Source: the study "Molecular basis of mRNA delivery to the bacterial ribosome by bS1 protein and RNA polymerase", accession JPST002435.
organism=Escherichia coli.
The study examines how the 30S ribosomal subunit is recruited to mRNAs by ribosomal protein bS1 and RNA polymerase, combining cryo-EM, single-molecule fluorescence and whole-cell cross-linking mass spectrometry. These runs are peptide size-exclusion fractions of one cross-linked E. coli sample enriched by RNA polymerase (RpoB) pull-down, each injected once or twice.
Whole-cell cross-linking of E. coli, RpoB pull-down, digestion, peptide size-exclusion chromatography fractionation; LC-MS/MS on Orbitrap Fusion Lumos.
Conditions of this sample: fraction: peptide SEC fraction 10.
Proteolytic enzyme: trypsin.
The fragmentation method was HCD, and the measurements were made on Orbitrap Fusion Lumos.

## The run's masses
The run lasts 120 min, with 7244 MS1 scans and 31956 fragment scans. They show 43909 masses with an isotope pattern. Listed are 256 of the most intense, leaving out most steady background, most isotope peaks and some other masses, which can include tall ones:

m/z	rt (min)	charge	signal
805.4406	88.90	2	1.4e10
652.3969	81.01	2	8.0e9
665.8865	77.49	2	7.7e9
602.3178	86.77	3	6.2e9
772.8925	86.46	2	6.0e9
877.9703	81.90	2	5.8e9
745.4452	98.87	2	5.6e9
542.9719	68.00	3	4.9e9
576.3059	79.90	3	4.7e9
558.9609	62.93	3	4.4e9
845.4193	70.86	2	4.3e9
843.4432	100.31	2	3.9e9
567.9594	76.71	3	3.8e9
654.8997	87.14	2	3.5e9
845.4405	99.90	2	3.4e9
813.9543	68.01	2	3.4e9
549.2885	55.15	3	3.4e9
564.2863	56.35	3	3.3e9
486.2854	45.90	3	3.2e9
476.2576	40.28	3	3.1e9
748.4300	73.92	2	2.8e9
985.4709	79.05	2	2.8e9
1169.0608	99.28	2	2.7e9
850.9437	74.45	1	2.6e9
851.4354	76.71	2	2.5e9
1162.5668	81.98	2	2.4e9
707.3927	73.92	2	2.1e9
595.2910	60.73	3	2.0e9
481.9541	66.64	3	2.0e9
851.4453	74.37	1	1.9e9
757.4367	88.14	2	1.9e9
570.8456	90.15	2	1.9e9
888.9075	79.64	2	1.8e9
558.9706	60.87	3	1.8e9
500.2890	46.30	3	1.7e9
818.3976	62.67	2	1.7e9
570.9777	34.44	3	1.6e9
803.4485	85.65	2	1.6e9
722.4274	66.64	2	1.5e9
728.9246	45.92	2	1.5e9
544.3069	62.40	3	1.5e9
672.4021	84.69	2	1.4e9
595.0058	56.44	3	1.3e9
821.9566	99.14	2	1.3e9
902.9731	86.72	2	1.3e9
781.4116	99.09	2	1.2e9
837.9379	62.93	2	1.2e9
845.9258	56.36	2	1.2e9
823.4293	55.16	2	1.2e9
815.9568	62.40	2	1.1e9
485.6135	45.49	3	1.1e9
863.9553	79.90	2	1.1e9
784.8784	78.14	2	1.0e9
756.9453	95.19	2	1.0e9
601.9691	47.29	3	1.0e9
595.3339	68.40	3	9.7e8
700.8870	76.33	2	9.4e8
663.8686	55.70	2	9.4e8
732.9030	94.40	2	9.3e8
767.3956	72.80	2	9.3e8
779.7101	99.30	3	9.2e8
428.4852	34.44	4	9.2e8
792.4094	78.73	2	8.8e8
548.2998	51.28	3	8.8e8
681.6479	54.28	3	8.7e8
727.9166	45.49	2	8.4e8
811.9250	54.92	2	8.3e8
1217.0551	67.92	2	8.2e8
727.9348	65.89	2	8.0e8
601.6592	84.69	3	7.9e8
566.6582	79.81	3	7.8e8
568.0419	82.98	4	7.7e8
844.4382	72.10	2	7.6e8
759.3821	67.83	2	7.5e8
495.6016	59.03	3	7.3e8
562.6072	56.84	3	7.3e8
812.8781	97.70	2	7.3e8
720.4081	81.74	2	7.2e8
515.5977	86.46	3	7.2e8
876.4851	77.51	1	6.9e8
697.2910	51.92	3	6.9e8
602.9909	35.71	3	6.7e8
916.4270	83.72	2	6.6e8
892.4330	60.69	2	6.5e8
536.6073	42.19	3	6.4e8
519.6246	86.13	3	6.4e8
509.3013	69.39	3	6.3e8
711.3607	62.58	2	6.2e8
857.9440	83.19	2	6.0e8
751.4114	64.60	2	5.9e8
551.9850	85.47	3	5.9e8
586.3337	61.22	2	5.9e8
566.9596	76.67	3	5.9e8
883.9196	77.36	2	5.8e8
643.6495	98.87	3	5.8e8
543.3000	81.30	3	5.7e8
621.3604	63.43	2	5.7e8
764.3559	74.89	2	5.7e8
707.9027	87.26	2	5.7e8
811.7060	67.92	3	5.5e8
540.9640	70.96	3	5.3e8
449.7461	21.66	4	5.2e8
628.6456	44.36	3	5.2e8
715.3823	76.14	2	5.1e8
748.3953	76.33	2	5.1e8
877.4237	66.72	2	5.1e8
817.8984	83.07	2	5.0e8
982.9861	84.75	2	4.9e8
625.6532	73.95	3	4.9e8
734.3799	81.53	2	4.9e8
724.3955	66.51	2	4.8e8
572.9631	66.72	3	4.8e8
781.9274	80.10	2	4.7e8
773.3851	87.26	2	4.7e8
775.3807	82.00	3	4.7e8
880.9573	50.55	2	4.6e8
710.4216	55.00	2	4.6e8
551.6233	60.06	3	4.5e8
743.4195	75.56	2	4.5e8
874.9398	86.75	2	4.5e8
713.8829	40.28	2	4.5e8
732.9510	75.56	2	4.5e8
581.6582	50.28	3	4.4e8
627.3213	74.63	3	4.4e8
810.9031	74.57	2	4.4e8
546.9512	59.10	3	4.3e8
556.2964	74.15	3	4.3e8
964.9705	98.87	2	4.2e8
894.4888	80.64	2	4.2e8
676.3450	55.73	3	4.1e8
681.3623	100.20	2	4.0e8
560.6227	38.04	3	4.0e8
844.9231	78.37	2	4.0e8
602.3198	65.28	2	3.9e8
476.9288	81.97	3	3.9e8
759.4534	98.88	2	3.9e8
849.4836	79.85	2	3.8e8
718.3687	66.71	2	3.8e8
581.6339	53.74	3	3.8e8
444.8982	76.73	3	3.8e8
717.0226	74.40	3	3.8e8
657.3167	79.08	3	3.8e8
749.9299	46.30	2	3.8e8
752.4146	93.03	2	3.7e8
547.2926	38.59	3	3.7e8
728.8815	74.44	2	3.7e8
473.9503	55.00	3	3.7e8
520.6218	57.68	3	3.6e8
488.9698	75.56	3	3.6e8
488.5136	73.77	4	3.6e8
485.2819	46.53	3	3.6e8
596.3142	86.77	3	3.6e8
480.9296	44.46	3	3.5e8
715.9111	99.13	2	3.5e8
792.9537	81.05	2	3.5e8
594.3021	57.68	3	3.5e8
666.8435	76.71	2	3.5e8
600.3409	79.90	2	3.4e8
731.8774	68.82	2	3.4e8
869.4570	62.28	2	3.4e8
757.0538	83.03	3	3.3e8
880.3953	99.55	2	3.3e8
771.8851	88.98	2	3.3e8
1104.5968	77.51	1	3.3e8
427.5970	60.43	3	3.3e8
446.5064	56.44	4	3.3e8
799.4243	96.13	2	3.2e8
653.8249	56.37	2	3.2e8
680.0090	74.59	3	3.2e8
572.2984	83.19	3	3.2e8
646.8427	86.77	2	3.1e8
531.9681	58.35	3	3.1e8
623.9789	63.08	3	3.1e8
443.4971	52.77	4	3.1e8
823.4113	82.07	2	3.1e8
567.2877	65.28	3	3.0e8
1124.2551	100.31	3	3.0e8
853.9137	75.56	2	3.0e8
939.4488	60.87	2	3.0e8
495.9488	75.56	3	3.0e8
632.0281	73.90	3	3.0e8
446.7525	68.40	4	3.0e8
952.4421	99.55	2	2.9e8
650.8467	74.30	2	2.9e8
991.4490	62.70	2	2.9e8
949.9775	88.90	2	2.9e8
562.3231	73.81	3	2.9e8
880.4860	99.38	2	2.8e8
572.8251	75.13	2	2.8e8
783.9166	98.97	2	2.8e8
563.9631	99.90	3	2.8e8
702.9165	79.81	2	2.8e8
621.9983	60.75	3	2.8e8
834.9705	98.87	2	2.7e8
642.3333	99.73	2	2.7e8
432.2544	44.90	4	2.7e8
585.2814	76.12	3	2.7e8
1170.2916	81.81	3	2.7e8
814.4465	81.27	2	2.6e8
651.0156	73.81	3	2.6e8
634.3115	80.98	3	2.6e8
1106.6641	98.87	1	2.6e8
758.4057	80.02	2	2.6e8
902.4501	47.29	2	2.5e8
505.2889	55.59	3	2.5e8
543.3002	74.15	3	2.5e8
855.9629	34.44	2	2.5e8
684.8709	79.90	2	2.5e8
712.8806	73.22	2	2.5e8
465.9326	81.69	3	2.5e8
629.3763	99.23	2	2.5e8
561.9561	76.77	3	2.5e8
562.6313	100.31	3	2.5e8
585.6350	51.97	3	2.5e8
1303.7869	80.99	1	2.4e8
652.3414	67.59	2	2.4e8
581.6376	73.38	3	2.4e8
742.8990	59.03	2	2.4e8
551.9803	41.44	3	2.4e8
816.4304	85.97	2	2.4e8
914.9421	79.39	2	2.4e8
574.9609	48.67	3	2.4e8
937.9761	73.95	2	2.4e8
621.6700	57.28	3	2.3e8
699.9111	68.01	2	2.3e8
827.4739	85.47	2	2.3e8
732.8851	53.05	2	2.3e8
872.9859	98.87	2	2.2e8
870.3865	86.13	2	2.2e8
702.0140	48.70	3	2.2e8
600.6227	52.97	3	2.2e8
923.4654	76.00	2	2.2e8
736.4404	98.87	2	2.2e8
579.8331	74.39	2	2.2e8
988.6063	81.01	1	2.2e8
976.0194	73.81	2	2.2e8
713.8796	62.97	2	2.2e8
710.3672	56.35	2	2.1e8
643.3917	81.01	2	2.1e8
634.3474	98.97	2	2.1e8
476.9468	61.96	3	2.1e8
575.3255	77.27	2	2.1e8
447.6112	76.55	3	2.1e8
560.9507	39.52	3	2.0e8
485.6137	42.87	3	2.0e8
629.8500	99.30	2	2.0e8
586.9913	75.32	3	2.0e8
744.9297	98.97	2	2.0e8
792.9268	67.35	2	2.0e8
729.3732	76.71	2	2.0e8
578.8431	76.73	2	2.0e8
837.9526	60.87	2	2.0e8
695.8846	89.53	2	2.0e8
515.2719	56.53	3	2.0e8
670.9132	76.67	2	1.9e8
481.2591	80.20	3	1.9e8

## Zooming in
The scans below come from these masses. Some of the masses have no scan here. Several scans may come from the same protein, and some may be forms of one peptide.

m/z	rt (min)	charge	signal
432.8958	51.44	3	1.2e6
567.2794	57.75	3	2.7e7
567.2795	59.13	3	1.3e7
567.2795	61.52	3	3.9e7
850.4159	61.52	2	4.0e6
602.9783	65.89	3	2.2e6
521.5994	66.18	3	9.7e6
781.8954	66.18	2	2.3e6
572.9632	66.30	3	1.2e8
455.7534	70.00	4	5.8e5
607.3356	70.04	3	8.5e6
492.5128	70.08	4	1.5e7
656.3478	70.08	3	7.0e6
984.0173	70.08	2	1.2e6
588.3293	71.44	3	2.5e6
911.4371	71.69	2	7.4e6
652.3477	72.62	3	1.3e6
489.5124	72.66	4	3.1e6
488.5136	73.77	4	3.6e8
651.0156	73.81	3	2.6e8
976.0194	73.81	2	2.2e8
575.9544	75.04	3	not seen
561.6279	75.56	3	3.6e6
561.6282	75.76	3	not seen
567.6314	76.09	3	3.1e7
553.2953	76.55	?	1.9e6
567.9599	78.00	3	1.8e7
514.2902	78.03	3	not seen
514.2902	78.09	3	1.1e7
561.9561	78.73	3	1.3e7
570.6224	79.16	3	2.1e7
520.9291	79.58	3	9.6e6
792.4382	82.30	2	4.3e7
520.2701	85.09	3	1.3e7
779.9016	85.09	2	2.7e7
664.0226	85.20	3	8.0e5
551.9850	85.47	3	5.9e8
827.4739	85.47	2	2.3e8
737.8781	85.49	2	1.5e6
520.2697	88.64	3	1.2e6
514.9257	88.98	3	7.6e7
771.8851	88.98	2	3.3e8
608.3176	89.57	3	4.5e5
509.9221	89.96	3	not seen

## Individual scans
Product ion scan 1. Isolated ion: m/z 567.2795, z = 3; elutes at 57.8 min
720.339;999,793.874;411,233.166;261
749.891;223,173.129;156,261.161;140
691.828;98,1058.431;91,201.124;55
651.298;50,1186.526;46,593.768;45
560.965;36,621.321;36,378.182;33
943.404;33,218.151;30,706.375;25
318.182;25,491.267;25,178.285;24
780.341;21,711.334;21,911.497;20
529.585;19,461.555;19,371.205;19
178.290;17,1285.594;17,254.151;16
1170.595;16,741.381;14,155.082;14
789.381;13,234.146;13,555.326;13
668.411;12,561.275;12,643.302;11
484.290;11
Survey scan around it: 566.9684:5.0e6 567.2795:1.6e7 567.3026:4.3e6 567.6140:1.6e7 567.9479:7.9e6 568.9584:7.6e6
Putative IDs: {"IFGPVKDYEC[Carbamidomethyl]LC[Propionamide]GK": 0.75, "another sequence or form": 0.25}
Source protein: DNA-directed RNA polymerase subunit beta' (rpoC, P0A8T8), if the peptide is right
Fragment matches: y12++ = 720.339, y13++ = 793.874, a2 = 233.166, b2 = 261.161, y11++ = 691.828, y8 = 1058.431, y5 = 651.298, y9 = 1186.526, y9++ = 593.768, y3 = 378.182, y7 = 943.404, b3 = 318.182, y4 = 491.267, y6 = 780.341, y12-H2O++ = 711.334, y13+++ = 529.585, y11+++ = 461.555, y10 = 1285.594, int GPV = 254.151, int GP = 155.082, prec-H2O+++ = 561.275, y10++ = 643.302

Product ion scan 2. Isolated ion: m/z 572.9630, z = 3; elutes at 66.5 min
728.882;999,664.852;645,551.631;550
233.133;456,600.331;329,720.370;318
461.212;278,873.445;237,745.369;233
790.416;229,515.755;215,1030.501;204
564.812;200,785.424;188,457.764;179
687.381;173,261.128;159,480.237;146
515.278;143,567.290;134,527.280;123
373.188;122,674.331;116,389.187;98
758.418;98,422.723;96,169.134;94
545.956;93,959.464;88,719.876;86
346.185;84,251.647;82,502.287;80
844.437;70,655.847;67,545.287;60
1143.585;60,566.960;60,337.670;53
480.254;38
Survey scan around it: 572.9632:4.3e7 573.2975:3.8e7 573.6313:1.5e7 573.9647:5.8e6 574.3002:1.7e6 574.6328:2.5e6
Putative IDs: no confident match

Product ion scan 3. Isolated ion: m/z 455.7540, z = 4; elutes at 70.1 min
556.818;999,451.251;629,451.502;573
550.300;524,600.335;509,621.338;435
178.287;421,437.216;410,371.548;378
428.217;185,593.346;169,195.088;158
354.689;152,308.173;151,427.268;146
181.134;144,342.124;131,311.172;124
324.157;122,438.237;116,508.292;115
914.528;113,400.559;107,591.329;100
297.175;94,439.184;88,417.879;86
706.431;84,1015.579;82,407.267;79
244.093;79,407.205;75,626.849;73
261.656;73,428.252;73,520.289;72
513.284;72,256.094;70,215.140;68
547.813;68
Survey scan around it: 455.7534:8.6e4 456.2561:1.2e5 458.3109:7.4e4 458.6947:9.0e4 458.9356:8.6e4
Putative IDs: {"GHIELASPTAHIWFLK": 0.99}
Source protein: DNA-directed RNA polymerase subunit beta' (rpoC, P0A8T8)
Fragment matches: y9++ = 556.818, prec-H2O++++ = 451.251, prec-NH3++++ = 451.502, b5 = 550.300, y10++ = 600.335, b6 = 621.338, b4 = 437.216, y9+++ = 371.548, y4 = 593.346, b2 = 195.088, b7++ = 354.689, b3 = 308.173, b6++ = 311.172, y8++ = 508.292, y7 = 914.528, y10+++ = 400.559, y10-H2O++ = 591.329, y4++ = 297.175, y5 = 706.431, y8 = 1015.579, y3 = 407.267, int PTAH = 407.205, y11-H2O++ = 626.849, int PTAHI = 520.289, y9-H2O++ = 547.813

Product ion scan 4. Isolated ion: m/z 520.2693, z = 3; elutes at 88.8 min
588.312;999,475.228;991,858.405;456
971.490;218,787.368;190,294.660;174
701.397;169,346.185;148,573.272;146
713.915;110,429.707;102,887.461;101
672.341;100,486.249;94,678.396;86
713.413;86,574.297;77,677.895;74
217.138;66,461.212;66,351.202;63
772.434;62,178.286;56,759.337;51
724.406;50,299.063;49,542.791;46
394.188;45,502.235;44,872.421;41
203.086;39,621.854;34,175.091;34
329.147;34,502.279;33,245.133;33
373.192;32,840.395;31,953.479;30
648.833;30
Putative IDs: not identified

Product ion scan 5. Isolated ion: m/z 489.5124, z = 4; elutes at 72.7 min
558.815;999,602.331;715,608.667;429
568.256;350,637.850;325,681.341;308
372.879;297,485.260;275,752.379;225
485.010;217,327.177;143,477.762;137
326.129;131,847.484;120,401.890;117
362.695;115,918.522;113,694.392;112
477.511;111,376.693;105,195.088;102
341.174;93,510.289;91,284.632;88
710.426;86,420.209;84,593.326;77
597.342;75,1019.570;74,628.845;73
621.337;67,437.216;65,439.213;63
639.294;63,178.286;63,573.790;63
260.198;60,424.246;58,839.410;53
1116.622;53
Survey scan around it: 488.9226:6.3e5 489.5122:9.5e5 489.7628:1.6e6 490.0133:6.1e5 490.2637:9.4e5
Putative IDs: {"MGHIELASPTAHIW[Trp->Kynurenin]FLK": 0.85, "another sequence or form": 0.15}
Source protein: DNA-directed RNA polymerase subunit beta' (rpoC, P0A8T8)
Fragment matches: y9++ = 558.815, y10++ = 602.331, y16+++ = 608.667, b5 = 568.256, y11++ = 637.850, b6 = 681.341, y9+++ = 372.879, prec-NH3++++ = 485.260, b7 = 752.379, prec-H2O++++ = 485.010, b3 = 326.129, y6 = 847.484, y10+++ = 401.890, y7 = 918.522, y12++ = 694.392, b7++ = 376.693, int GH = 195.088, b6++ = 341.174, y8++ = 510.289, b5++ = 284.632, y5 = 710.426, b8++ = 420.209, y10-H2O++ = 593.326, y4 = 597.342, y8 = 1019.570, y11-H2O++ = 628.845, int GHIE = 437.216, b4 = 439.213, y2 = 260.198, y6++ = 424.246, b8 = 839.410, y9 = 1116.622

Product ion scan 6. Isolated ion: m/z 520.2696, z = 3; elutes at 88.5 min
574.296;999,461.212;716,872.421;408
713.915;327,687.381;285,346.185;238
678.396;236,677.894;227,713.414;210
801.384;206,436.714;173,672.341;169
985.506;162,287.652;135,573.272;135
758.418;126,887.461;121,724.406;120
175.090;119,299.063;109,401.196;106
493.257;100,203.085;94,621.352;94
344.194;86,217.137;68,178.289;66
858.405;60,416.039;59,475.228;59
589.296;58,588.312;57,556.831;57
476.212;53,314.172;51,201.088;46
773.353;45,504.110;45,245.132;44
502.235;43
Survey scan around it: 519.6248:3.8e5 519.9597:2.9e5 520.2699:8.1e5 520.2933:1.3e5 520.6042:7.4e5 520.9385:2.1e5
Putative IDs: none found

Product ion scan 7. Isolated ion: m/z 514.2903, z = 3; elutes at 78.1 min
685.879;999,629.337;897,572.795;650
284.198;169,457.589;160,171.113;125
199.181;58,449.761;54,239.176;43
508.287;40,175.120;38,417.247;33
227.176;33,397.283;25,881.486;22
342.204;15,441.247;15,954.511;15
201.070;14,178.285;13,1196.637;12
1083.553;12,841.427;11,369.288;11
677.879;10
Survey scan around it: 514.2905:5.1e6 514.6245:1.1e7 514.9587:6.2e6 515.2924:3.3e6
Putative IDs: {"GLLLDMPLRDIER": 0.99}
Source protein: DNA-directed RNA polymerase subunit beta' (rpoC, P0A8T8)
Fragment matches: y11++ = 685.879, y10++ = 629.337, y9++ = 572.795, b3 = 284.198, y11+++ = 457.589, b2 = 171.113, int LL-CO = 199.181, y7++ = 449.761, prec-H2O+++ = 508.287, y1 = 175.120, y3 = 417.247, int LL = 227.176, b4 = 397.283, y7-NH3 = 881.486, int LLD = 342.204, y7-NH3++ = 441.247, a4 = 369.288

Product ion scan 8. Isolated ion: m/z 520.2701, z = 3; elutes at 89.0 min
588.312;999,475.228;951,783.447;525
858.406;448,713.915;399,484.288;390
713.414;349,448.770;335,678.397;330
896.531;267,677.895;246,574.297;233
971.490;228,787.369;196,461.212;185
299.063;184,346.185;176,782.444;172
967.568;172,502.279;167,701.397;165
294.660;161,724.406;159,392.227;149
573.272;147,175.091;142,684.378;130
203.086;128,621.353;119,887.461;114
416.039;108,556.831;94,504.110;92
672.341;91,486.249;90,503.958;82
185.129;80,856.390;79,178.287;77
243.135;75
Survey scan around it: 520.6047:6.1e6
Putative IDs: unknown

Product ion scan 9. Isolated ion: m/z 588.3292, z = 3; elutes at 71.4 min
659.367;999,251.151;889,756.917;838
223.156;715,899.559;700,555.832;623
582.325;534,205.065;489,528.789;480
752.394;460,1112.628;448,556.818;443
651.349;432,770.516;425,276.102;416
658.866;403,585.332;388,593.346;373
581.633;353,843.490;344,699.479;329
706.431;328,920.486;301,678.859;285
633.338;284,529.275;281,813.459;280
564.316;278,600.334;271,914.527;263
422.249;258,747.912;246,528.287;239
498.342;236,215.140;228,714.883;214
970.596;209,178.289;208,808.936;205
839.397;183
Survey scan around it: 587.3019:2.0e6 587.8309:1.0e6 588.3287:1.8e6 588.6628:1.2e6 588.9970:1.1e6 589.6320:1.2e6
Compared with scan 3, this peptide measures about 57.02 Da lighter. The peaks in common include scan 3's y4, y5, y7, y9++ and y10++. Shifted by that mass: scan 3's b3 to 251.151 (b2 here), b6 to 564.316 (b5 here).
Putative IDs: {"HIELASPTAHIWFLK": 0.99}
Source protein: DNA-directed RNA polymerase subunit beta' (rpoC, P0A8T8)
Fragment matches: b2 = 251.151, y13++ = 756.917, a2 = 223.156, prec-H2O+++ = 582.325, b13++ = 752.394, y9 = 1112.628, y9++ = 556.818, b6 = 651.349, y4 = 593.346, y6 = 843.490, y5 = 706.431, b9 = 920.486, b12++ = 678.859, b6-H2O = 633.338, b10++ = 529.275, y14++ = 813.459, b5 = 564.316, y10++ = 600.334, y7 = 914.527, y6++ = 422.249, y13-H2O++ = 747.912, b14++ = 808.936

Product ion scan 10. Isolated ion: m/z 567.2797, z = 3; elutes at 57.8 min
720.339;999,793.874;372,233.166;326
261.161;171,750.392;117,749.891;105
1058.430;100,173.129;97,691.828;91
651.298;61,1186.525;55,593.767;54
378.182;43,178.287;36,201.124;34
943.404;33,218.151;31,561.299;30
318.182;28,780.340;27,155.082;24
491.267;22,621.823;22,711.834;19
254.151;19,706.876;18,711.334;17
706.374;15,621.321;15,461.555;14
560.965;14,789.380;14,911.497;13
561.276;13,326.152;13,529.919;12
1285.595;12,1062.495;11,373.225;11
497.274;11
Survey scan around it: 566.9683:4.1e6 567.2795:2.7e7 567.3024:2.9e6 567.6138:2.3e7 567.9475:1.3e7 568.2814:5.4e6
Putative IDs: {"IFGPVKDYEC[Carbamidomethyl]LC[Propionamide]GK": 0.75, "another sequence or form": 0.25}
Source protein: DNA-directed RNA polymerase subunit beta' (rpoC, P0A8T8), if the peptide is right
Fragment matches: y12++ = 720.339, y13++ = 793.874, a2 = 233.166, b2 = 261.161, y8 = 1058.430, y11++ = 691.828, y5 = 651.298, y9 = 1186.525, y9++ = 593.767, y3 = 378.182, y7 = 943.404, b3 = 318.182, y6 = 780.340, int GP = 155.082, y4 = 491.267, y12-H2O++ 13C = 711.834, int GPV = 254.151, y12-H2O++ = 711.334, y11+++ = 461.555, prec-H2O+++ = 561.276, y5++ = 326.152, y10 = 1285.595

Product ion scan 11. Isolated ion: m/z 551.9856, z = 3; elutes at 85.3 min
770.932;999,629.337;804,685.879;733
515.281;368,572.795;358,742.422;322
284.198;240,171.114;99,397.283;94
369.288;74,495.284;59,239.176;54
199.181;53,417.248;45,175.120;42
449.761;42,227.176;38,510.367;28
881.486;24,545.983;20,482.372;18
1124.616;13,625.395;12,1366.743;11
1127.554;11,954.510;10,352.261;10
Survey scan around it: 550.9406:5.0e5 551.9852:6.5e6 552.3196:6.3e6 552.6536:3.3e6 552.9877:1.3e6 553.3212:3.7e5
Relative to scan 7, this peptide measures about 113.09 Da heavier. Recurring here: scan 7's y1, y3, y7++, y9++, y10++ and y11++. Shifted by that mass, divided by the ion's charge: that scan's b2 to 284.198 (b3 here), b3 to 397.283 (b4 here), b4 to 510.367 (b5 here), y11+++ to 495.284 (y12+++ here).
Putative IDs: {"IGLLLDMPLRDIER": 0.99}
Source protein: DNA-directed RNA polymerase subunit beta' (rpoC, P0A8T8)
Fragment matches: y13++ = 770.932, y10++ = 629.337, y11++ = 685.879, y8++ = 515.281, y9++ = 572.795, y12++ = 742.422, b3 = 284.198, b2 = 171.114, b4 = 397.283, a4 = 369.288, y12+++ = 495.284, int LL-CO = 199.181, y3 = 417.248, y1 = 175.120, y7++ = 449.761, int LL = 227.176, b5 = 510.367, y7-NH3 = 881.486, prec-H2O+++ = 545.983, a5 = 482.372, b6 = 625.395, y9-NH3 = 1127.554

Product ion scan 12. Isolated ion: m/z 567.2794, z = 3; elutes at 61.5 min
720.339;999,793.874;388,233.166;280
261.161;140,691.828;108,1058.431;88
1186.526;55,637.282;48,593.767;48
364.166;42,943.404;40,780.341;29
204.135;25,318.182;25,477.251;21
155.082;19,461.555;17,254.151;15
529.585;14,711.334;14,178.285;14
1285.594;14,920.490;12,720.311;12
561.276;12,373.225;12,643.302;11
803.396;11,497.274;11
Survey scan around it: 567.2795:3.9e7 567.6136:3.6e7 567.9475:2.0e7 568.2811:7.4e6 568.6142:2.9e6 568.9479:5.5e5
Putative IDs: {"IFGPVKDYE[Methyl]C[Carbamidomethyl]LC[Carbamidomethyl]GK": 0.90}
Source protein: DNA-directed RNA polymerase subunit beta' (rpoC, P0A8T8)
Fragment matches: y12++ = 720.339, y13++ = 793.874, a2 = 233.166, b2 = 261.161, y11++ = 691.828, y8 = 1058.431, y9 = 1186.526, y5 = 637.282, y9++ = 593.767, y3 = 364.166, y7 = 943.404, y6 = 780.341, y2 = 204.135, b3 = 318.182, y4 = 477.251, int GP = 155.082, y11+++ = 461.555, int GPV = 254.151, y13+++ = 529.585, y12-H2O++ = 711.334, y10 = 1285.594, b8 = 920.490, prec-H2O+++ = 561.276, y10++ = 643.302

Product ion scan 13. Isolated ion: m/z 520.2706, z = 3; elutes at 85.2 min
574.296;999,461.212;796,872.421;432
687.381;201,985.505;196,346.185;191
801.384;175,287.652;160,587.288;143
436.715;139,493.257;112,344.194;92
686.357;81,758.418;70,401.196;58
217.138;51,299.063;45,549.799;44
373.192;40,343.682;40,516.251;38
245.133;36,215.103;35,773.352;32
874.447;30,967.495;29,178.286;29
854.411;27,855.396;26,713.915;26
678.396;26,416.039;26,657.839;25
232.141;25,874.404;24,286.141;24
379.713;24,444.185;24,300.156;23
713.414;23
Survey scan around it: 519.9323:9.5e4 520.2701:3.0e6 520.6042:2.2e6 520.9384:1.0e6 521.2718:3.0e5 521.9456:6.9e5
Putative IDs: {"MLQE[Methyl]AVDALLDNGR": 0.90}
Source protein: DNA-directed RNA polymerase subunit beta' (rpoC, P0A8T8)
Fragment matches: y5 = 574.296, y4 = 461.212, b8 = 872.421, y6 = 687.381, b9 = 985.505, y3 = 346.185, b7 = 801.384, y5++ = 287.652, b5 = 587.288, y6++ = 344.194, b6 = 686.357, y7 = 758.418, a2 = 217.138, b3 = 373.192, b4 = 516.251, b2 = 245.133, int E[Methyl]A = 215.103, b9-H2O = 967.495, b8-H2O = 854.411, b8-NH3 = 855.396, y12++ = 657.839, y2 = 232.141, int AVD = 286.141, y7++ = 379.713, y4-NH3 = 444.185, int DAL = 300.156

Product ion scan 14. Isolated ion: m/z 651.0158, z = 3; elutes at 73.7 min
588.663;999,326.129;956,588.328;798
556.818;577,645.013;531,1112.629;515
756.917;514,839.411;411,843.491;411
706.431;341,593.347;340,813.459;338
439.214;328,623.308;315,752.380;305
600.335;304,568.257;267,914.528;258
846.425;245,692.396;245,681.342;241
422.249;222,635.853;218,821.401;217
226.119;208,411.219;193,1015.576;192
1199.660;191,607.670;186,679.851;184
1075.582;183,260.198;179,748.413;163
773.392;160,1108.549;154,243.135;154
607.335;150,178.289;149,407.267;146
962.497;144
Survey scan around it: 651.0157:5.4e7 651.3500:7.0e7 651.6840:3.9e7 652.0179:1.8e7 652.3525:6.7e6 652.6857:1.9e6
Compared with scan 5, the neutral mass is about 3.99 Da lighter. The peaks in common include scan 5's b3, b4, b5, b6, b7, b8 and y2. Moved by the same mass, divided by the ion's charge: that scan's y4 to 593.347, y5 to 706.431, y6 to 843.491, y6++ to 422.249, y7 to 914.528.
Putative IDs: {"MGHIELASPTAHIWFLK": 0.99}
Source protein: DNA-directed RNA polymerase subunit beta' (rpoC, P0A8T8)
Fragment matches: y15+++ 13C = 588.663, b3 = 326.129, y15+++ = 588.328, y9++ = 556.818, prec-H2O+++ = 645.013, y9 = 1112.629, y13++ = 756.917, b8 = 839.411, y6 = 843.491, y5 = 706.431, y4 = 593.347, y14++ = 813.459, b4 = 439.214, b12++ = 623.308, b7 = 752.380, y10++ = 600.335, b5 = 568.257, y7 = 914.528, b15++ = 846.425, y12++ = 692.396, b6 = 681.342, y6++ = 422.249, y11++ = 635.853, b8-H2O = 821.401, a4 = 411.219, y8 = 1015.576, y10 = 1199.660, y16+++ 13C = 607.670, b13++ = 679.851, y2 = 260.198, b11 = 1108.549, int IE = 243.135, y16+++ = 607.335, y3 = 407.267

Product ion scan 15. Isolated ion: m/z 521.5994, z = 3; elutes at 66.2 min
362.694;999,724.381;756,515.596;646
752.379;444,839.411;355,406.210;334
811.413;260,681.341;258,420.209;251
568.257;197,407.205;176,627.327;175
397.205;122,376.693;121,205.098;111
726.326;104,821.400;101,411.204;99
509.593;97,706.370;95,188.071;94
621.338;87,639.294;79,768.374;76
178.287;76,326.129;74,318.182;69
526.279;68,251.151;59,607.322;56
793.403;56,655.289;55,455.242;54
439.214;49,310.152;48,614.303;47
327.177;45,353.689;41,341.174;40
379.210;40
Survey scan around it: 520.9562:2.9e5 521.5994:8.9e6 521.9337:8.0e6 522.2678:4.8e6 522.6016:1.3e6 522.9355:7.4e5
Relative to scan 14, this peptide measures about 388.25 Da lighter. Shared peaks include that scan's b3, b4, b5, b6, b7 and b8. Shifted by that mass: scan 14's y4 to 205.098 (y1 here), y5 to 318.182 (y2 here), y6 to 455.242 (y3 here), y7 to 526.279 (y4 here), y8 to 627.327 (y5 here).
Putative IDs: {"MGHIELASPTAHIW": 0.99}
Source protein: DNA-directed RNA polymerase subunit beta' (rpoC, P0A8T8)
Fragment matches: y6++ = 362.694, y6 = 724.381, prec-H2O+++ = 515.596, b7 = 752.379, b8 = 839.411, y7++ = 406.210, y7 = 811.413, b6 = 681.341, b8++ = 420.209, b5 = 568.257, int PTAH = 407.205, y5 = 627.327, y7-H2O++ = 397.205, b7++ = 376.693, y1 = 205.098, b8-H2O = 821.400, b8-H2O++ = 411.204, y6-H2O = 706.370, b3 = 326.129, y2 = 318.182, y4 = 526.279, int HI = 251.151, y7-H2O = 793.403, y3 = 455.242, b4 = 439.214, int TAH = 310.152, b12-H2O++ = 614.303, y6-H2O++ = 353.689, b6++ = 341.174

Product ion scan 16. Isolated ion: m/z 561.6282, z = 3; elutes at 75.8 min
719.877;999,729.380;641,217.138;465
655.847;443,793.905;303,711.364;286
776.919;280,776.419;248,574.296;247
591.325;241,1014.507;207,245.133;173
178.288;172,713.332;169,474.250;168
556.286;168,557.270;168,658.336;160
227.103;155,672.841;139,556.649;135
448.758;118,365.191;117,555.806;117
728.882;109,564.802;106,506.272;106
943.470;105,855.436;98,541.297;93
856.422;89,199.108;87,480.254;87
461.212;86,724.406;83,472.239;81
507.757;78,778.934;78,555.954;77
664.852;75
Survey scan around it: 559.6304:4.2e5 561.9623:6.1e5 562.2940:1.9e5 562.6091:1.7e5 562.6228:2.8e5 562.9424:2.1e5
Putative IDs: unidentified

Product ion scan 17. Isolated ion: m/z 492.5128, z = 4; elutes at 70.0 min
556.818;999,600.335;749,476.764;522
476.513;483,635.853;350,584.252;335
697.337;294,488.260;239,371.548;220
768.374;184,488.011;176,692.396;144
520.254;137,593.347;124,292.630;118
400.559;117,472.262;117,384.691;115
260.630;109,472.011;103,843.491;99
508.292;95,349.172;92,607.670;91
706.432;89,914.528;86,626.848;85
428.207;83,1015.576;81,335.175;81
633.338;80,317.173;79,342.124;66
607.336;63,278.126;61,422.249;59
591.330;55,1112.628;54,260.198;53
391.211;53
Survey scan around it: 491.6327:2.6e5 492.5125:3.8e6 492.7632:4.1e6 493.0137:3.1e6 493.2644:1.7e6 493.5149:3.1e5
Compared with scan 14, this peptide measures about 16.00 Da heavier. Recurring here: that scan's y7, y8, y9, y9++, y10++, y11++, y12++ and y16+++. Shifted by that mass: scan 14's b3 to 342.124, b5 to 584.252, b6 to 697.337, b7 to 768.374.
Putative IDs: {"M[Oxidation]GHIELASPTAHIWFLK": 0.99}
Source protein: DNA-directed RNA polymerase subunit beta' (rpoC, P0A8T8)
Fragment matches: y9++ = 556.818, y10++ = 600.335, prec-CH4SO++++ 13C = 476.764, prec-CH4SO++++ = 476.513, y11++ = 635.853, b5 = 584.252, b6 = 697.337, prec-NH3++++ = 488.260, y9+++ = 371.548, b7 = 768.374, prec-H2O++++ = 488.011, y12++ = 692.396, b5-CH4SO = 520.254, y4 = 593.347, b5++ = 292.630, y10+++ = 400.559, b7++ = 384.691, y6 = 843.491, y8++ = 508.292, b6++ = 349.172, y16+++ 13C = 607.670, y5 = 706.432, y7 = 914.528, y11-H2O++ = 626.848, b8++ = 428.207, y8 = 1015.576, b6-CH4SO = 633.338, b3 = 342.124, y16+++ = 607.336, b3-CH4SO = 278.126, y6++ = 422.249, y10-H2O++ = 591.330, y9 = 1112.628, y2 = 260.198, b4-CH4SO = 391.211

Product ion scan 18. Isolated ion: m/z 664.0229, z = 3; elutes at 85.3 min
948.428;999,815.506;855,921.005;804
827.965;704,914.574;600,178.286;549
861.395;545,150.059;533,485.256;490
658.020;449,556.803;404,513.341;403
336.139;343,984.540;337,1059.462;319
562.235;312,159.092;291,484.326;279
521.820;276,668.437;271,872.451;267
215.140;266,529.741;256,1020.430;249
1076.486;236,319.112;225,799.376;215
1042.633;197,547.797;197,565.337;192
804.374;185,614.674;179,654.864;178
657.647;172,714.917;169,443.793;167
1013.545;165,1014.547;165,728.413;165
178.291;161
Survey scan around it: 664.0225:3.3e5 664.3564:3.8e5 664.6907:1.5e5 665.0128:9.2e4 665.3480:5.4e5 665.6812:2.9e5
Putative IDs: {"IKLLEAFVQSGNKPEWM": 0.99}
Source protein: DNA-directed RNA polymerase subunit beta' (rpoC, P0A8T8)
Fragment matches: y8 = 948.428, b7 = 815.506, b16++ = 921.005, b15++ = 827.965, b8 = 914.574, y7 = 861.395, y1 = 150.059, prec-H2O+++ = 658.020, y2 = 336.139, y9-NH3 = 1059.462, y4 = 562.235, imm(W) = 159.092, b9++ = 521.820, b6 = 668.437, y9-H2O++ = 529.741, y9 = 1076.486, b9 = 1042.633, b10++ = 565.337, y6 = 804.374, b13++ = 714.917

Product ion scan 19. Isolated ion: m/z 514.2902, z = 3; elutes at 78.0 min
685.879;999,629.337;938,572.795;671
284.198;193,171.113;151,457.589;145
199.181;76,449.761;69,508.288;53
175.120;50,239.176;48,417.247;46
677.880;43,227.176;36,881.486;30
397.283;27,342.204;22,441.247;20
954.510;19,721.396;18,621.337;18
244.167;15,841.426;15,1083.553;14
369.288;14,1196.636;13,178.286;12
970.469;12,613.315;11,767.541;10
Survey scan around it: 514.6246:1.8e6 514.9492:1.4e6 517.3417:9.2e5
Same precursor as scan 7 and at about the same time. Shared peaks include that scan's b4, y1, y3, y7++, y9++, y10++, y11++ and y11+++.
Putative IDs: {"GLLLDMPLRDIER": 0.99}
Source protein: DNA-directed RNA polymerase subunit beta' (rpoC, P0A8T8)
Fragment matches: y11++ = 685.879, y10++ = 629.337, y9++ = 572.795, b3 = 284.198, b2 = 171.113, y11+++ = 457.589, int LL-CO = 199.181, y7++ = 449.761, prec-H2O+++ = 508.288, y1 = 175.120, y3 = 417.247, int LL = 227.176, y7-NH3 = 881.486, b4 = 397.283, int LLD = 342.204, y7-NH3++ = 441.247, a4 = 369.288

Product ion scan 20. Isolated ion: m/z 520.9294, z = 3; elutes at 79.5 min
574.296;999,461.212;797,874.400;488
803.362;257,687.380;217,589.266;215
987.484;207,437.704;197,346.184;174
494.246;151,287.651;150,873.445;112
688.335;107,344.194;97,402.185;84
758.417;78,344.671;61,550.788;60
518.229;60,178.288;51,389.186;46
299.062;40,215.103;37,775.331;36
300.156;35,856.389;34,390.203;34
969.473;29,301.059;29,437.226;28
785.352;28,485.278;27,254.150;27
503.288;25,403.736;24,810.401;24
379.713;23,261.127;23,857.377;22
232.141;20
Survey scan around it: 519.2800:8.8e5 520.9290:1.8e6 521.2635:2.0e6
Against scan 13, the neutral mass is about 1.98 Da heavier. Recurring here: that scan's y3, y4, y5, y5++, y6, y6++, y7 and y7++. Shifted by that mass: that scan's b4 to 518.229, b5 to 589.266, b6 to 688.335, b7 to 803.362, b8 to 874.400.
Putative IDs: {"M[Oxidation]LQEAVDALLDNGR": 0.99}
Source protein: DNA-directed RNA polymerase subunit beta' (rpoC, P0A8T8)
Fragment matches: y5 = 574.296, y4 = 461.212, b8 = 874.400, b7 = 803.362, y6 = 687.380, b5 = 589.266, b9 = 987.484, y3 = 346.184, y5++ = 287.651, y8 = 873.445, b6 = 688.335, y6++ = 344.194, y7 = 758.417, b4 = 518.229, b3 = 389.186, int VD = 215.103, int EAV = 300.156, b8-H2O = 856.389, b9-H2O = 969.473, y8++ = 437.226, b7-H2O = 785.352, b8-CH4SO = 810.401, y7++ = 379.713, b2 = 261.127, b8-NH3 = 857.377, y2 = 232.141

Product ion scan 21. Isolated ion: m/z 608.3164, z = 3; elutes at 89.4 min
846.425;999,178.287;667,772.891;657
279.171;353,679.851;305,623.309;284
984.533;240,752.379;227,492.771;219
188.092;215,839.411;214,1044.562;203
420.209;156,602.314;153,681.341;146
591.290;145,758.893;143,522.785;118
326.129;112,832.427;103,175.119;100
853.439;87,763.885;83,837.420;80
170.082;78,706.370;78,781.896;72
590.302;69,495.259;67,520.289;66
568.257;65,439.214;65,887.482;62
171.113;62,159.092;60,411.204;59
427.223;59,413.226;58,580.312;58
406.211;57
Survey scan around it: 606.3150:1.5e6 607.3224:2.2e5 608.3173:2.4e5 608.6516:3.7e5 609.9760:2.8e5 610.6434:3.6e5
Relative to scan 14, this peptide measures about 128.10 Da lighter. Recurring here: scan 14's b4, b5, b6, b7, b8, b12++, b13++ and b15++. Moved by the same mass, divided by the ion's charge: scan 14's y3 to 279.171 (y2 here), y8 to 887.482 (y7 here), y9 to 984.533 (y8 here), y9++ to 492.771 (y8++ here).
Putative IDs: {"MGHIELASPTAHIWFL": 0.99}
Source protein: DNA-directed RNA polymerase subunit beta' (rpoC, P0A8T8)
Fragment matches: b15++ = 846.425, b14++ = 772.891, y2 = 279.171, b13++ = 679.851, b12++ = 623.309, y8 = 984.533, b7 = 752.379, y8++ = 492.771, b8 = 839.411, b8++ = 420.209, prec-H2O+++ = 602.314, b6 = 681.341, b3 = 326.129, b14-H2O++ = 763.885, b15-H2O++ = 837.420, int PTAHIW = 706.370, int PTAHI = 520.289, b5 = 568.257, b4 = 439.214, y7 = 887.482, imm(W) = 159.092, b8-H2O++ = 411.204

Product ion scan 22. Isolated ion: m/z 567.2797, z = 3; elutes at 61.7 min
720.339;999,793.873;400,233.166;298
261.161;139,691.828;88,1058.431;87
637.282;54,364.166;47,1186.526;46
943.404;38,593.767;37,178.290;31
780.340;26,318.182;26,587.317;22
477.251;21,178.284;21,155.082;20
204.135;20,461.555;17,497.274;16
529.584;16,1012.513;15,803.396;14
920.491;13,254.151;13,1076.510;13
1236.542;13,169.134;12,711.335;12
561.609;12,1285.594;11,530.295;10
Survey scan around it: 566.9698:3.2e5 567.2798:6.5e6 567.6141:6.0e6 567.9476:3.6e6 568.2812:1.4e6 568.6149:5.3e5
The same precursor as scan 12 and at about the same time. Recurring here: that scan's y9, y9++, y10, y11++, y11+++, y12++, y13++ and y13+++.
Putative IDs: {"IFGPVKDYE[Methyl]C[Carbamidomethyl]LC[Carbamidomethyl]GK": 0.90}
Source protein: DNA-directed RNA polymerase subunit beta' (rpoC, P0A8T8)
Fragment matches: y12++ = 720.339, y13++ = 793.873, a2 = 233.166, b2 = 261.161, y11++ = 691.828, y8 = 1058.431, y5 = 637.282, y3 = 364.166, y9 = 1186.526, y7 = 943.404, y9++ = 593.767, y6 = 780.340, b3 = 318.182, y4 = 477.251, int GP = 155.082, y2 = 204.135, y11+++ = 461.555, y13+++ = 529.584, b8 = 920.491, int GPV = 254.151, y12-H2O++ = 711.335, prec-NH3+++ = 561.609, y10 = 1285.594

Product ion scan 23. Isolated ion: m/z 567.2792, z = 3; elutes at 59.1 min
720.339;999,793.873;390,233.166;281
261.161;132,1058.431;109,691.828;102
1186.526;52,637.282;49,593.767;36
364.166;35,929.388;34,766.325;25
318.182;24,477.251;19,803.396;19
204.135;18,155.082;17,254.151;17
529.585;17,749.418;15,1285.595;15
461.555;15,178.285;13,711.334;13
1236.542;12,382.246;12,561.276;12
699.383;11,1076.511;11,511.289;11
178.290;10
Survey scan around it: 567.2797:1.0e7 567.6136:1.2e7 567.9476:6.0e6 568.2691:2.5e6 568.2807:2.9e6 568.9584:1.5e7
Putative IDs: not identified

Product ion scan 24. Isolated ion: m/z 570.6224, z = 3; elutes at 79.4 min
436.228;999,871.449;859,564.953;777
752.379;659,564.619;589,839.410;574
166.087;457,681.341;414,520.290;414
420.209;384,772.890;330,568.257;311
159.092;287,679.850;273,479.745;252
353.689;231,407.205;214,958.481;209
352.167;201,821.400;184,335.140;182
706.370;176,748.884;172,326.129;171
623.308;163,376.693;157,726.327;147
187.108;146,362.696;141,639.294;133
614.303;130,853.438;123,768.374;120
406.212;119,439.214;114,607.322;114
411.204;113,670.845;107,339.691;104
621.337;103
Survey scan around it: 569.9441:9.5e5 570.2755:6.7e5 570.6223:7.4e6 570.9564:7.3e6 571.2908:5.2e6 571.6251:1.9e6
Relative to scan 21, this peptide measures about 113.08 Da lighter. The peaks in common include scan 21's b5, b6, b7, b8, b8++, b12++, b13++ and b14++. Shifted by that mass, divided by the ion's charge: that scan's y2 to 166.087 (y1 here), y8 to 871.449 (y7 here), y8++ to 436.228 (y7++ here).
Putative IDs: {"MGHIELASPTAHIWF": 0.99}
Source protein: DNA-directed RNA polymerase subunit beta' (rpoC, P0A8T8)
Fragment matches: y7++ = 436.228, y7 = 871.449, prec-H2O+++ 13C = 564.953, b7 = 752.379, prec-H2O+++ = 564.619, b8 = 839.410, y1 = 166.087, b6 = 681.341, int PTAHI = 520.290, b8++ = 420.209, b14++ = 772.890, b5 = 568.257, imm(W) = 159.092, b13++ = 679.850, y8++ = 479.745, int PTAH = 407.205, y8 = 958.481, y2 = 352.167, b8-H2O = 821.400, int PTAHIW = 706.370, b3 = 326.129, b12++ = 623.308, b7++ = 376.693, b12-H2O++ = 614.303, y7-H2O = 853.438, b4 = 439.214, b8-H2O++ = 411.204, b13-H2O++ = 670.845

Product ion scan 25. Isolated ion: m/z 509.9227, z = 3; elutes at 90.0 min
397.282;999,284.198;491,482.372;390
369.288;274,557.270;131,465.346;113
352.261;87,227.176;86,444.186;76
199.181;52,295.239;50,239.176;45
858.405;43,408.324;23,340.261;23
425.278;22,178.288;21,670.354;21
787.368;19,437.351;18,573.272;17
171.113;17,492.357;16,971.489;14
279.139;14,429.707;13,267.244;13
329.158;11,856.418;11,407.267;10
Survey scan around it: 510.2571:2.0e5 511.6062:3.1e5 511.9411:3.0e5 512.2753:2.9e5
Putative IDs: {"MLQEAVDALLDN[Ammonia-loss]GR": 0.35, "another sequence or form": 0.65}
Source protein: DNA-directed RNA polymerase subunit beta' (rpoC, P0A8T8), if the peptide is right
Fragment matches: y5 = 557.270, y4 = 444.186, b8 = 858.405, y6 = 670.354, b7 = 787.368, b5 = 573.272, b9 = 971.489, y5++ = 279.139, y3 = 329.158, y8 = 856.418

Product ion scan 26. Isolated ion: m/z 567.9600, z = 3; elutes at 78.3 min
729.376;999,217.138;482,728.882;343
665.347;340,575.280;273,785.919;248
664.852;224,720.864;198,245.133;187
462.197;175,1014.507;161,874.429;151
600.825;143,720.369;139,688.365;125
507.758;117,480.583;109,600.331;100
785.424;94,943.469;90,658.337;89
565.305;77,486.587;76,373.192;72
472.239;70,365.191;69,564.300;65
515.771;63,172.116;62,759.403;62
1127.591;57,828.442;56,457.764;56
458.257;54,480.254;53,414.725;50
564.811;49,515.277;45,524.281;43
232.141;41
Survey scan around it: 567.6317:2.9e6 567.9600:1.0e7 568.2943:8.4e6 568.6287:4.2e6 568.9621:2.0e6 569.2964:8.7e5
Putative IDs: {"RMLQEAVDALLDN[Deamidated]GR": 0.95}
Source protein: DNA-directed RNA polymerase subunit beta' (rpoC, P0A8T8)
Fragment matches: b6 = 729.376, int ML-CO = 217.138, y5 = 575.280, int ML = 245.133, y4 = 462.197, b9 = 1014.507, y8 = 874.429, y6 = 688.365, b9++ = 507.758, b8 = 943.469, b5 = 658.337, int MLQ = 373.192, b8++ = 472.239, b6++ = 365.191, b10++ = 564.300, y7 = 759.403, b10 = 1127.591, b7 = 828.442, b7++ = 414.725, y2 = 232.141

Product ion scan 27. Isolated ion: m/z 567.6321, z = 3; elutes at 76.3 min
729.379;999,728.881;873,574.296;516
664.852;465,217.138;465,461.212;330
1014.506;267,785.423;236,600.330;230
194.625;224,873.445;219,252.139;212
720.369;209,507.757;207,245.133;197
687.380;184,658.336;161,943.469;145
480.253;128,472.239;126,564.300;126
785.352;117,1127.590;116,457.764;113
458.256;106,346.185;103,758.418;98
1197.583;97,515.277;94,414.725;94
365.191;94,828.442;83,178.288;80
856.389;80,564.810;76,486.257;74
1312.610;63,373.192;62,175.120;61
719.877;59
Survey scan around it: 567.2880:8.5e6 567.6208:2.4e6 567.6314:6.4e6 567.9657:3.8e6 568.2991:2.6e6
Relative to scan 26, the neutral mass is about 0.98 Da lighter. The peaks in common include scan 26's b7, b7++, b8, b8++, b9, b9++, b10 and b10++. Moved by the same mass: scan 26's y4 to 461.212, y5 to 574.296, y6 to 687.380, y7 to 758.418, y8 to 873.445.
Putative IDs: {"RMLQEAVDALLDNGR": 0.99}
Source protein: DNA-directed RNA polymerase subunit beta' (rpoC, P0A8T8)
Fragment matches: b6 = 729.379, y5 = 574.296, int ML-CO = 217.138, y4 = 461.212, b9 = 1014.506, y8 = 873.445, b9++ = 507.757, int ML = 245.133, y6 = 687.380, b5 = 658.336, b8 = 943.469, b8++ = 472.239, b10++ = 564.300, b10 = 1127.590, y3 = 346.185, y7 = 758.418, b7++ = 414.725, b6++ = 365.191, b7 = 828.442, int MLQ = 373.192, y1 = 175.120

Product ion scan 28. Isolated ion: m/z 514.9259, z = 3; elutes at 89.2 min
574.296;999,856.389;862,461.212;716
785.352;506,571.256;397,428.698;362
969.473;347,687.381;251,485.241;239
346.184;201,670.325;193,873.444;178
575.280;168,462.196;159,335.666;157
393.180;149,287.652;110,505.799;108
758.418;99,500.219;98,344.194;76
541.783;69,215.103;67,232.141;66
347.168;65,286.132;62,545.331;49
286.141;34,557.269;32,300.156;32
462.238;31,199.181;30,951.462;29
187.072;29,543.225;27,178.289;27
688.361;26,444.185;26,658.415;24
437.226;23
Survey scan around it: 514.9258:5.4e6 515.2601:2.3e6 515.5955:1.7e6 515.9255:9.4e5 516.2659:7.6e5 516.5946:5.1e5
Compared with scan 20, this peptide measures about 18.01 Da lighter. Shared peaks include scan 20's y4, y5, y5++, y6, y6++, y7, y8 and y8++. Shifted by that mass: that scan's b4 to 500.219, b5 to 571.256, b6 to 670.325, b7 to 785.352, b8 to 856.389.
Putative IDs: {"M[Oxidation]LQE[Dehydrated]AVDALLDNGR": 0.85, "another sequence or form": 0.15}
Source protein: DNA-directed RNA polymerase subunit beta' (rpoC, P0A8T8)
Fragment matches: y5 = 574.296, b8 = 856.389, y4 = 461.212, b7 = 785.352, b5 = 571.256, b9 = 969.473, y6 = 687.381, y3 = 346.184, b6 = 670.325, y8 = 873.444, y5++ = 287.652, y7 = 758.418, b4 = 500.219, y6++ = 344.194, int VD = 215.103, y2 = 232.141, int AVD = 286.141, y5-NH3 = 557.269, int DAL = 300.156, b9-H2O = 951.462, int DA = 187.072, y4-NH3 = 444.185, y8++ = 437.226

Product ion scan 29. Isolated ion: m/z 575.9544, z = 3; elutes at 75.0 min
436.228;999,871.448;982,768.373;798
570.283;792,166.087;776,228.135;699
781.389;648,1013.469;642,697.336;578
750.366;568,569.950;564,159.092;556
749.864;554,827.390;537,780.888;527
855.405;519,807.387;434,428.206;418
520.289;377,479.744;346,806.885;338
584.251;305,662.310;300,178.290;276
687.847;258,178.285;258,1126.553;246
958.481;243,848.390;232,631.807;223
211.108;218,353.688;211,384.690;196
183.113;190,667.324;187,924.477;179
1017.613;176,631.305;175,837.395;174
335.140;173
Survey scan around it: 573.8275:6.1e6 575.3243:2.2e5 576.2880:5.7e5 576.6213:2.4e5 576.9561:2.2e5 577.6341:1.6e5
Against scan 24, the neutral mass is about 16.00 Da heavier. Shared peaks include that scan's y1, y7, y7++, y8 and y8++. Shifted by that mass, divided by the ion's charge: that scan's b5 to 584.251, b6 to 697.336, b7 to 768.373, b7++ to 384.690, b8 to 855.405.
Putative IDs: {"M[Oxidation]GHIELASPTAHIWF": 0.95}
Source protein: DNA-directed RNA polymerase subunit beta' (rpoC, P0A8T8)
Fragment matches: y7++ = 436.228, y7 = 871.448, b7 = 768.373, prec-NH3+++ = 570.283, y1 = 166.087, b14++ 13C = 781.389, b6 = 697.336, b7-H2O = 750.366, prec-H2O+++ = 569.950, imm(W) = 159.092, b14++ = 780.888, b8 = 855.405, b8++ = 428.206, int PTAHI = 520.289, y8++ = 479.744, b5 = 584.251, b13++ = 687.847, y8 = 958.481, b12++ 13C = 631.807, b7++ = 384.690, b12++ = 631.305, b8-H2O = 837.395

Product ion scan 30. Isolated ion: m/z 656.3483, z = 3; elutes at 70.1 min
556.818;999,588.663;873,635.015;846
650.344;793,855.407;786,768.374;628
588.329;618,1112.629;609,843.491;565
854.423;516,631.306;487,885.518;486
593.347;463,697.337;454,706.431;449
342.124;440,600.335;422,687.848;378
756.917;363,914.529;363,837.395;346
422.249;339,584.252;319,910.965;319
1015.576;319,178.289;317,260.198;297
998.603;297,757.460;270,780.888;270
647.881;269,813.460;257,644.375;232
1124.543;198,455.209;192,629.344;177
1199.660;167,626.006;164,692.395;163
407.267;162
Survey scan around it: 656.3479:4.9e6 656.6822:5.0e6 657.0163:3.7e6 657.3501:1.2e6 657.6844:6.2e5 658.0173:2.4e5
The same neutral mass as scan 17, at another charge and at about the same time. Shared peaks include that scan's y6, y6++, y7, y8, y9, y9++, y10++ and y12++.
Putative IDs: {"M[Oxidation]GHIELASPTAHIWFLK": 0.99}
Source protein: DNA-directed RNA polymerase subunit beta' (rpoC, P0A8T8)
Fragment matches: y9++ = 556.818, y15+++ 13C = 588.663, prec-CH4SO+++ = 635.015, prec-H2O+++ = 650.344, b8 = 855.407, b7 = 768.374, y15+++ = 588.329, y9 = 1112.629, y6 = 843.491, b15++ = 854.423, b12++ = 631.306, y4 = 593.347, b6 = 697.337, y5 = 706.431, b3 = 342.124, y10++ = 600.335, b13++ = 687.848, y13++ = 756.917, y7 = 914.529, b8-H2O = 837.395, y6++ = 422.249, b5 = 584.252, b16++ = 910.965, y8 = 1015.576, y2 = 260.198, b14++ = 780.888, y14++ = 813.460, b11 = 1124.543, b4 = 455.209, y10 = 1199.660, y12++ = 692.395, y3 = 407.267

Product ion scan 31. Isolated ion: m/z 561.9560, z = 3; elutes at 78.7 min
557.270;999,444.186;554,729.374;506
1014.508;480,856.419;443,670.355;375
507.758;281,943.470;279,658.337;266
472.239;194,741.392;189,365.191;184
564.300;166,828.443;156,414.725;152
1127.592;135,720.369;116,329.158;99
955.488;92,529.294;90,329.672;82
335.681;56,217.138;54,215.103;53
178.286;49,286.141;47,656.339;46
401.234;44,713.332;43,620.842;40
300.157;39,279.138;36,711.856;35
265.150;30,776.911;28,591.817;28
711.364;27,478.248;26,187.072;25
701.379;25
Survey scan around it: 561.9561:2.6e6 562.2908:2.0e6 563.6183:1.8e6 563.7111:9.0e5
Against scan 27, the neutral mass is about 17.03 Da lighter. The peaks in common include scan 27's b7, b7++, b8, b8++, b9, b9++, b10 and b10++. Shifted by that mass: that scan's y3 to 329.158, y4 to 444.186, y5 to 557.270, y6 to 670.355, y7 to 741.392.
Putative IDs: {"RMLQEAVDALLDN[Ammonia-loss]GR": 0.70, "another sequence or form": 0.30}
Source protein: DNA-directed RNA polymerase subunit beta' (rpoC, P0A8T8), if the peptide is right
Fragment matches: y5 = 557.270, y4 = 444.186, b6 = 729.374, b9 = 1014.508, y8 = 856.419, y6 = 670.355, b9++ = 507.758, b8 = 943.470, b5 = 658.337, b8++ = 472.239, y7 = 741.392, b6++ = 365.191, b10++ = 564.300, b7 = 828.443, b7++ = 414.725, b10 = 1127.592, y3 = 329.158, y9 = 955.488, b4 = 529.294, b5++ = 329.672, y6++ = 335.681, int VD = 215.103, int AVD = 286.141, b3 = 401.234, b11++ = 620.842, int EAV = 300.157, y5++ = 279.138, b4++ = 265.150, b6-H2O = 711.364, y9++ = 478.248, int DA = 187.072, a6 = 701.379

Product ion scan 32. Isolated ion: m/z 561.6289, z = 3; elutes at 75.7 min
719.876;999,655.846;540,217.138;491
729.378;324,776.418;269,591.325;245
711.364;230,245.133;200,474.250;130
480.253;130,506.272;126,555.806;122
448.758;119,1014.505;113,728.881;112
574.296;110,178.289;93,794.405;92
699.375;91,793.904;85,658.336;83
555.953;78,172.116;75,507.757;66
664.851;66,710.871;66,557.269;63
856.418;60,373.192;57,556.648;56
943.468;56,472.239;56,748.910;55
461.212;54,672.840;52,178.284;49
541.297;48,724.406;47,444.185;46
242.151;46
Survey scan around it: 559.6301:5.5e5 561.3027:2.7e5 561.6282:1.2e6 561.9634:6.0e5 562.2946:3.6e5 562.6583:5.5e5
Putative IDs: no confident match

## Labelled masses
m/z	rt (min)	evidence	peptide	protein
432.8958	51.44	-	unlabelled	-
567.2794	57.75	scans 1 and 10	IFGPVKDYEC[Carbamidomethyl]LC[Propionamide]GK (uncertain)	rpoC, if the peptide is right
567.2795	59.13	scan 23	unlabelled	-
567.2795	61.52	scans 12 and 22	IFGPVKDYE[Methyl]C[Carbamidomethyl]LC[Carbamidomethyl]GK	rpoC
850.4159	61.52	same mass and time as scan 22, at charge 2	IFGPVKDYE[Methyl]C[Carbamidomethyl]LC[Carbamidomethyl]GK	rpoC
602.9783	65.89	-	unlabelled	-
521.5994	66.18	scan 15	MGHIELASPTAHIW	rpoC
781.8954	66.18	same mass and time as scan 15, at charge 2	MGHIELASPTAHIW	rpoC
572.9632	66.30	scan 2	unlabelled	-
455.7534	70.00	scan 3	GHIELASPTAHIWFLK	rpoC
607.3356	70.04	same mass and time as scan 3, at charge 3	GHIELASPTAHIWFLK	rpoC
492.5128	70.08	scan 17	M[Oxidation]GHIELASPTAHIWFLK	rpoC
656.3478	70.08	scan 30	M[Oxidation]GHIELASPTAHIWFLK	rpoC
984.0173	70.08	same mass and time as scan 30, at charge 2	M[Oxidation]GHIELASPTAHIWFLK	rpoC
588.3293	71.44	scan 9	HIELASPTAHIWFLK	rpoC
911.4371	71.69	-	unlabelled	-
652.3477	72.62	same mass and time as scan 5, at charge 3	MGHIELASPTAHIW[Trp->Kynurenin]FLK	rpoC
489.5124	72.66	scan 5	MGHIELASPTAHIW[Trp->Kynurenin]FLK	rpoC
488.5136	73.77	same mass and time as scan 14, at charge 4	MGHIELASPTAHIWFLK	rpoC
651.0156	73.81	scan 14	MGHIELASPTAHIWFLK	rpoC
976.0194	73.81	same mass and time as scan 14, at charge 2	MGHIELASPTAHIWFLK	rpoC
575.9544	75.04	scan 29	M[Oxidation]GHIELASPTAHIWF	rpoC
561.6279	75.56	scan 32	unlabelled	-
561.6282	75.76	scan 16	unlabelled	-
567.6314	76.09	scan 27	RMLQEAVDALLDNGR	rpoC
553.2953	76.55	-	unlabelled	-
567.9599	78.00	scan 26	RMLQEAVDALLDN[Deamidated]GR	rpoC
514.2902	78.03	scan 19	GLLLDMPLRDIER	rpoC
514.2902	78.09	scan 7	GLLLDMPLRDIER	rpoC
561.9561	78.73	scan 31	RMLQEAVDALLDN[Ammonia-loss]GR (uncertain)	rpoC, if the peptide is right
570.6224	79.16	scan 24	MGHIELASPTAHIWF	rpoC
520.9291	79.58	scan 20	M[Oxidation]LQEAVDALLDNGR	rpoC
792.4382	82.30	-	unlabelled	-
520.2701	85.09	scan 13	MLQE[Methyl]AVDALLDNGR	rpoC
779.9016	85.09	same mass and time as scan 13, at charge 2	MLQE[Methyl]AVDALLDNGR	rpoC
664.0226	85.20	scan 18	IKLLEAFVQSGNKPEWM	rpoC
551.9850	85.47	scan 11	IGLLLDMPLRDIER	rpoC
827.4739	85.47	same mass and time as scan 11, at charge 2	IGLLLDMPLRDIER	rpoC
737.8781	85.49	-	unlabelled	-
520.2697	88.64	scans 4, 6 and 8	unlabelled	-
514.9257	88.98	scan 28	M[Oxidation]LQE[Dehydrated]AVDALLDNGR	rpoC
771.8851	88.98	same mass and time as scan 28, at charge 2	M[Oxidation]LQE[Dehydrated]AVDALLDNGR	rpoC
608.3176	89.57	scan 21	MGHIELASPTAHIWFL	rpoC
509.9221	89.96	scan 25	MLQEAVDALLDN[Ammonia-loss]GR (only a guess)	rpoC, if the peptide is right

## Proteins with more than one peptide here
- Scans 3, 5, 7, 9, 11, 12, 13, 14, 15, 17, 18, 19, 20, 21, 22, 24, 26, 27, 28, 29 and 30: 12 peptides of DNA-directed RNA polymerase subunit beta' (rpoC, P0A8T8). These scans cover residues 61-74, 102-118, 124-137, 221-237 and 297-311 of its 1407 residues. Scans 1, 10, 25 and 31 may belong here too.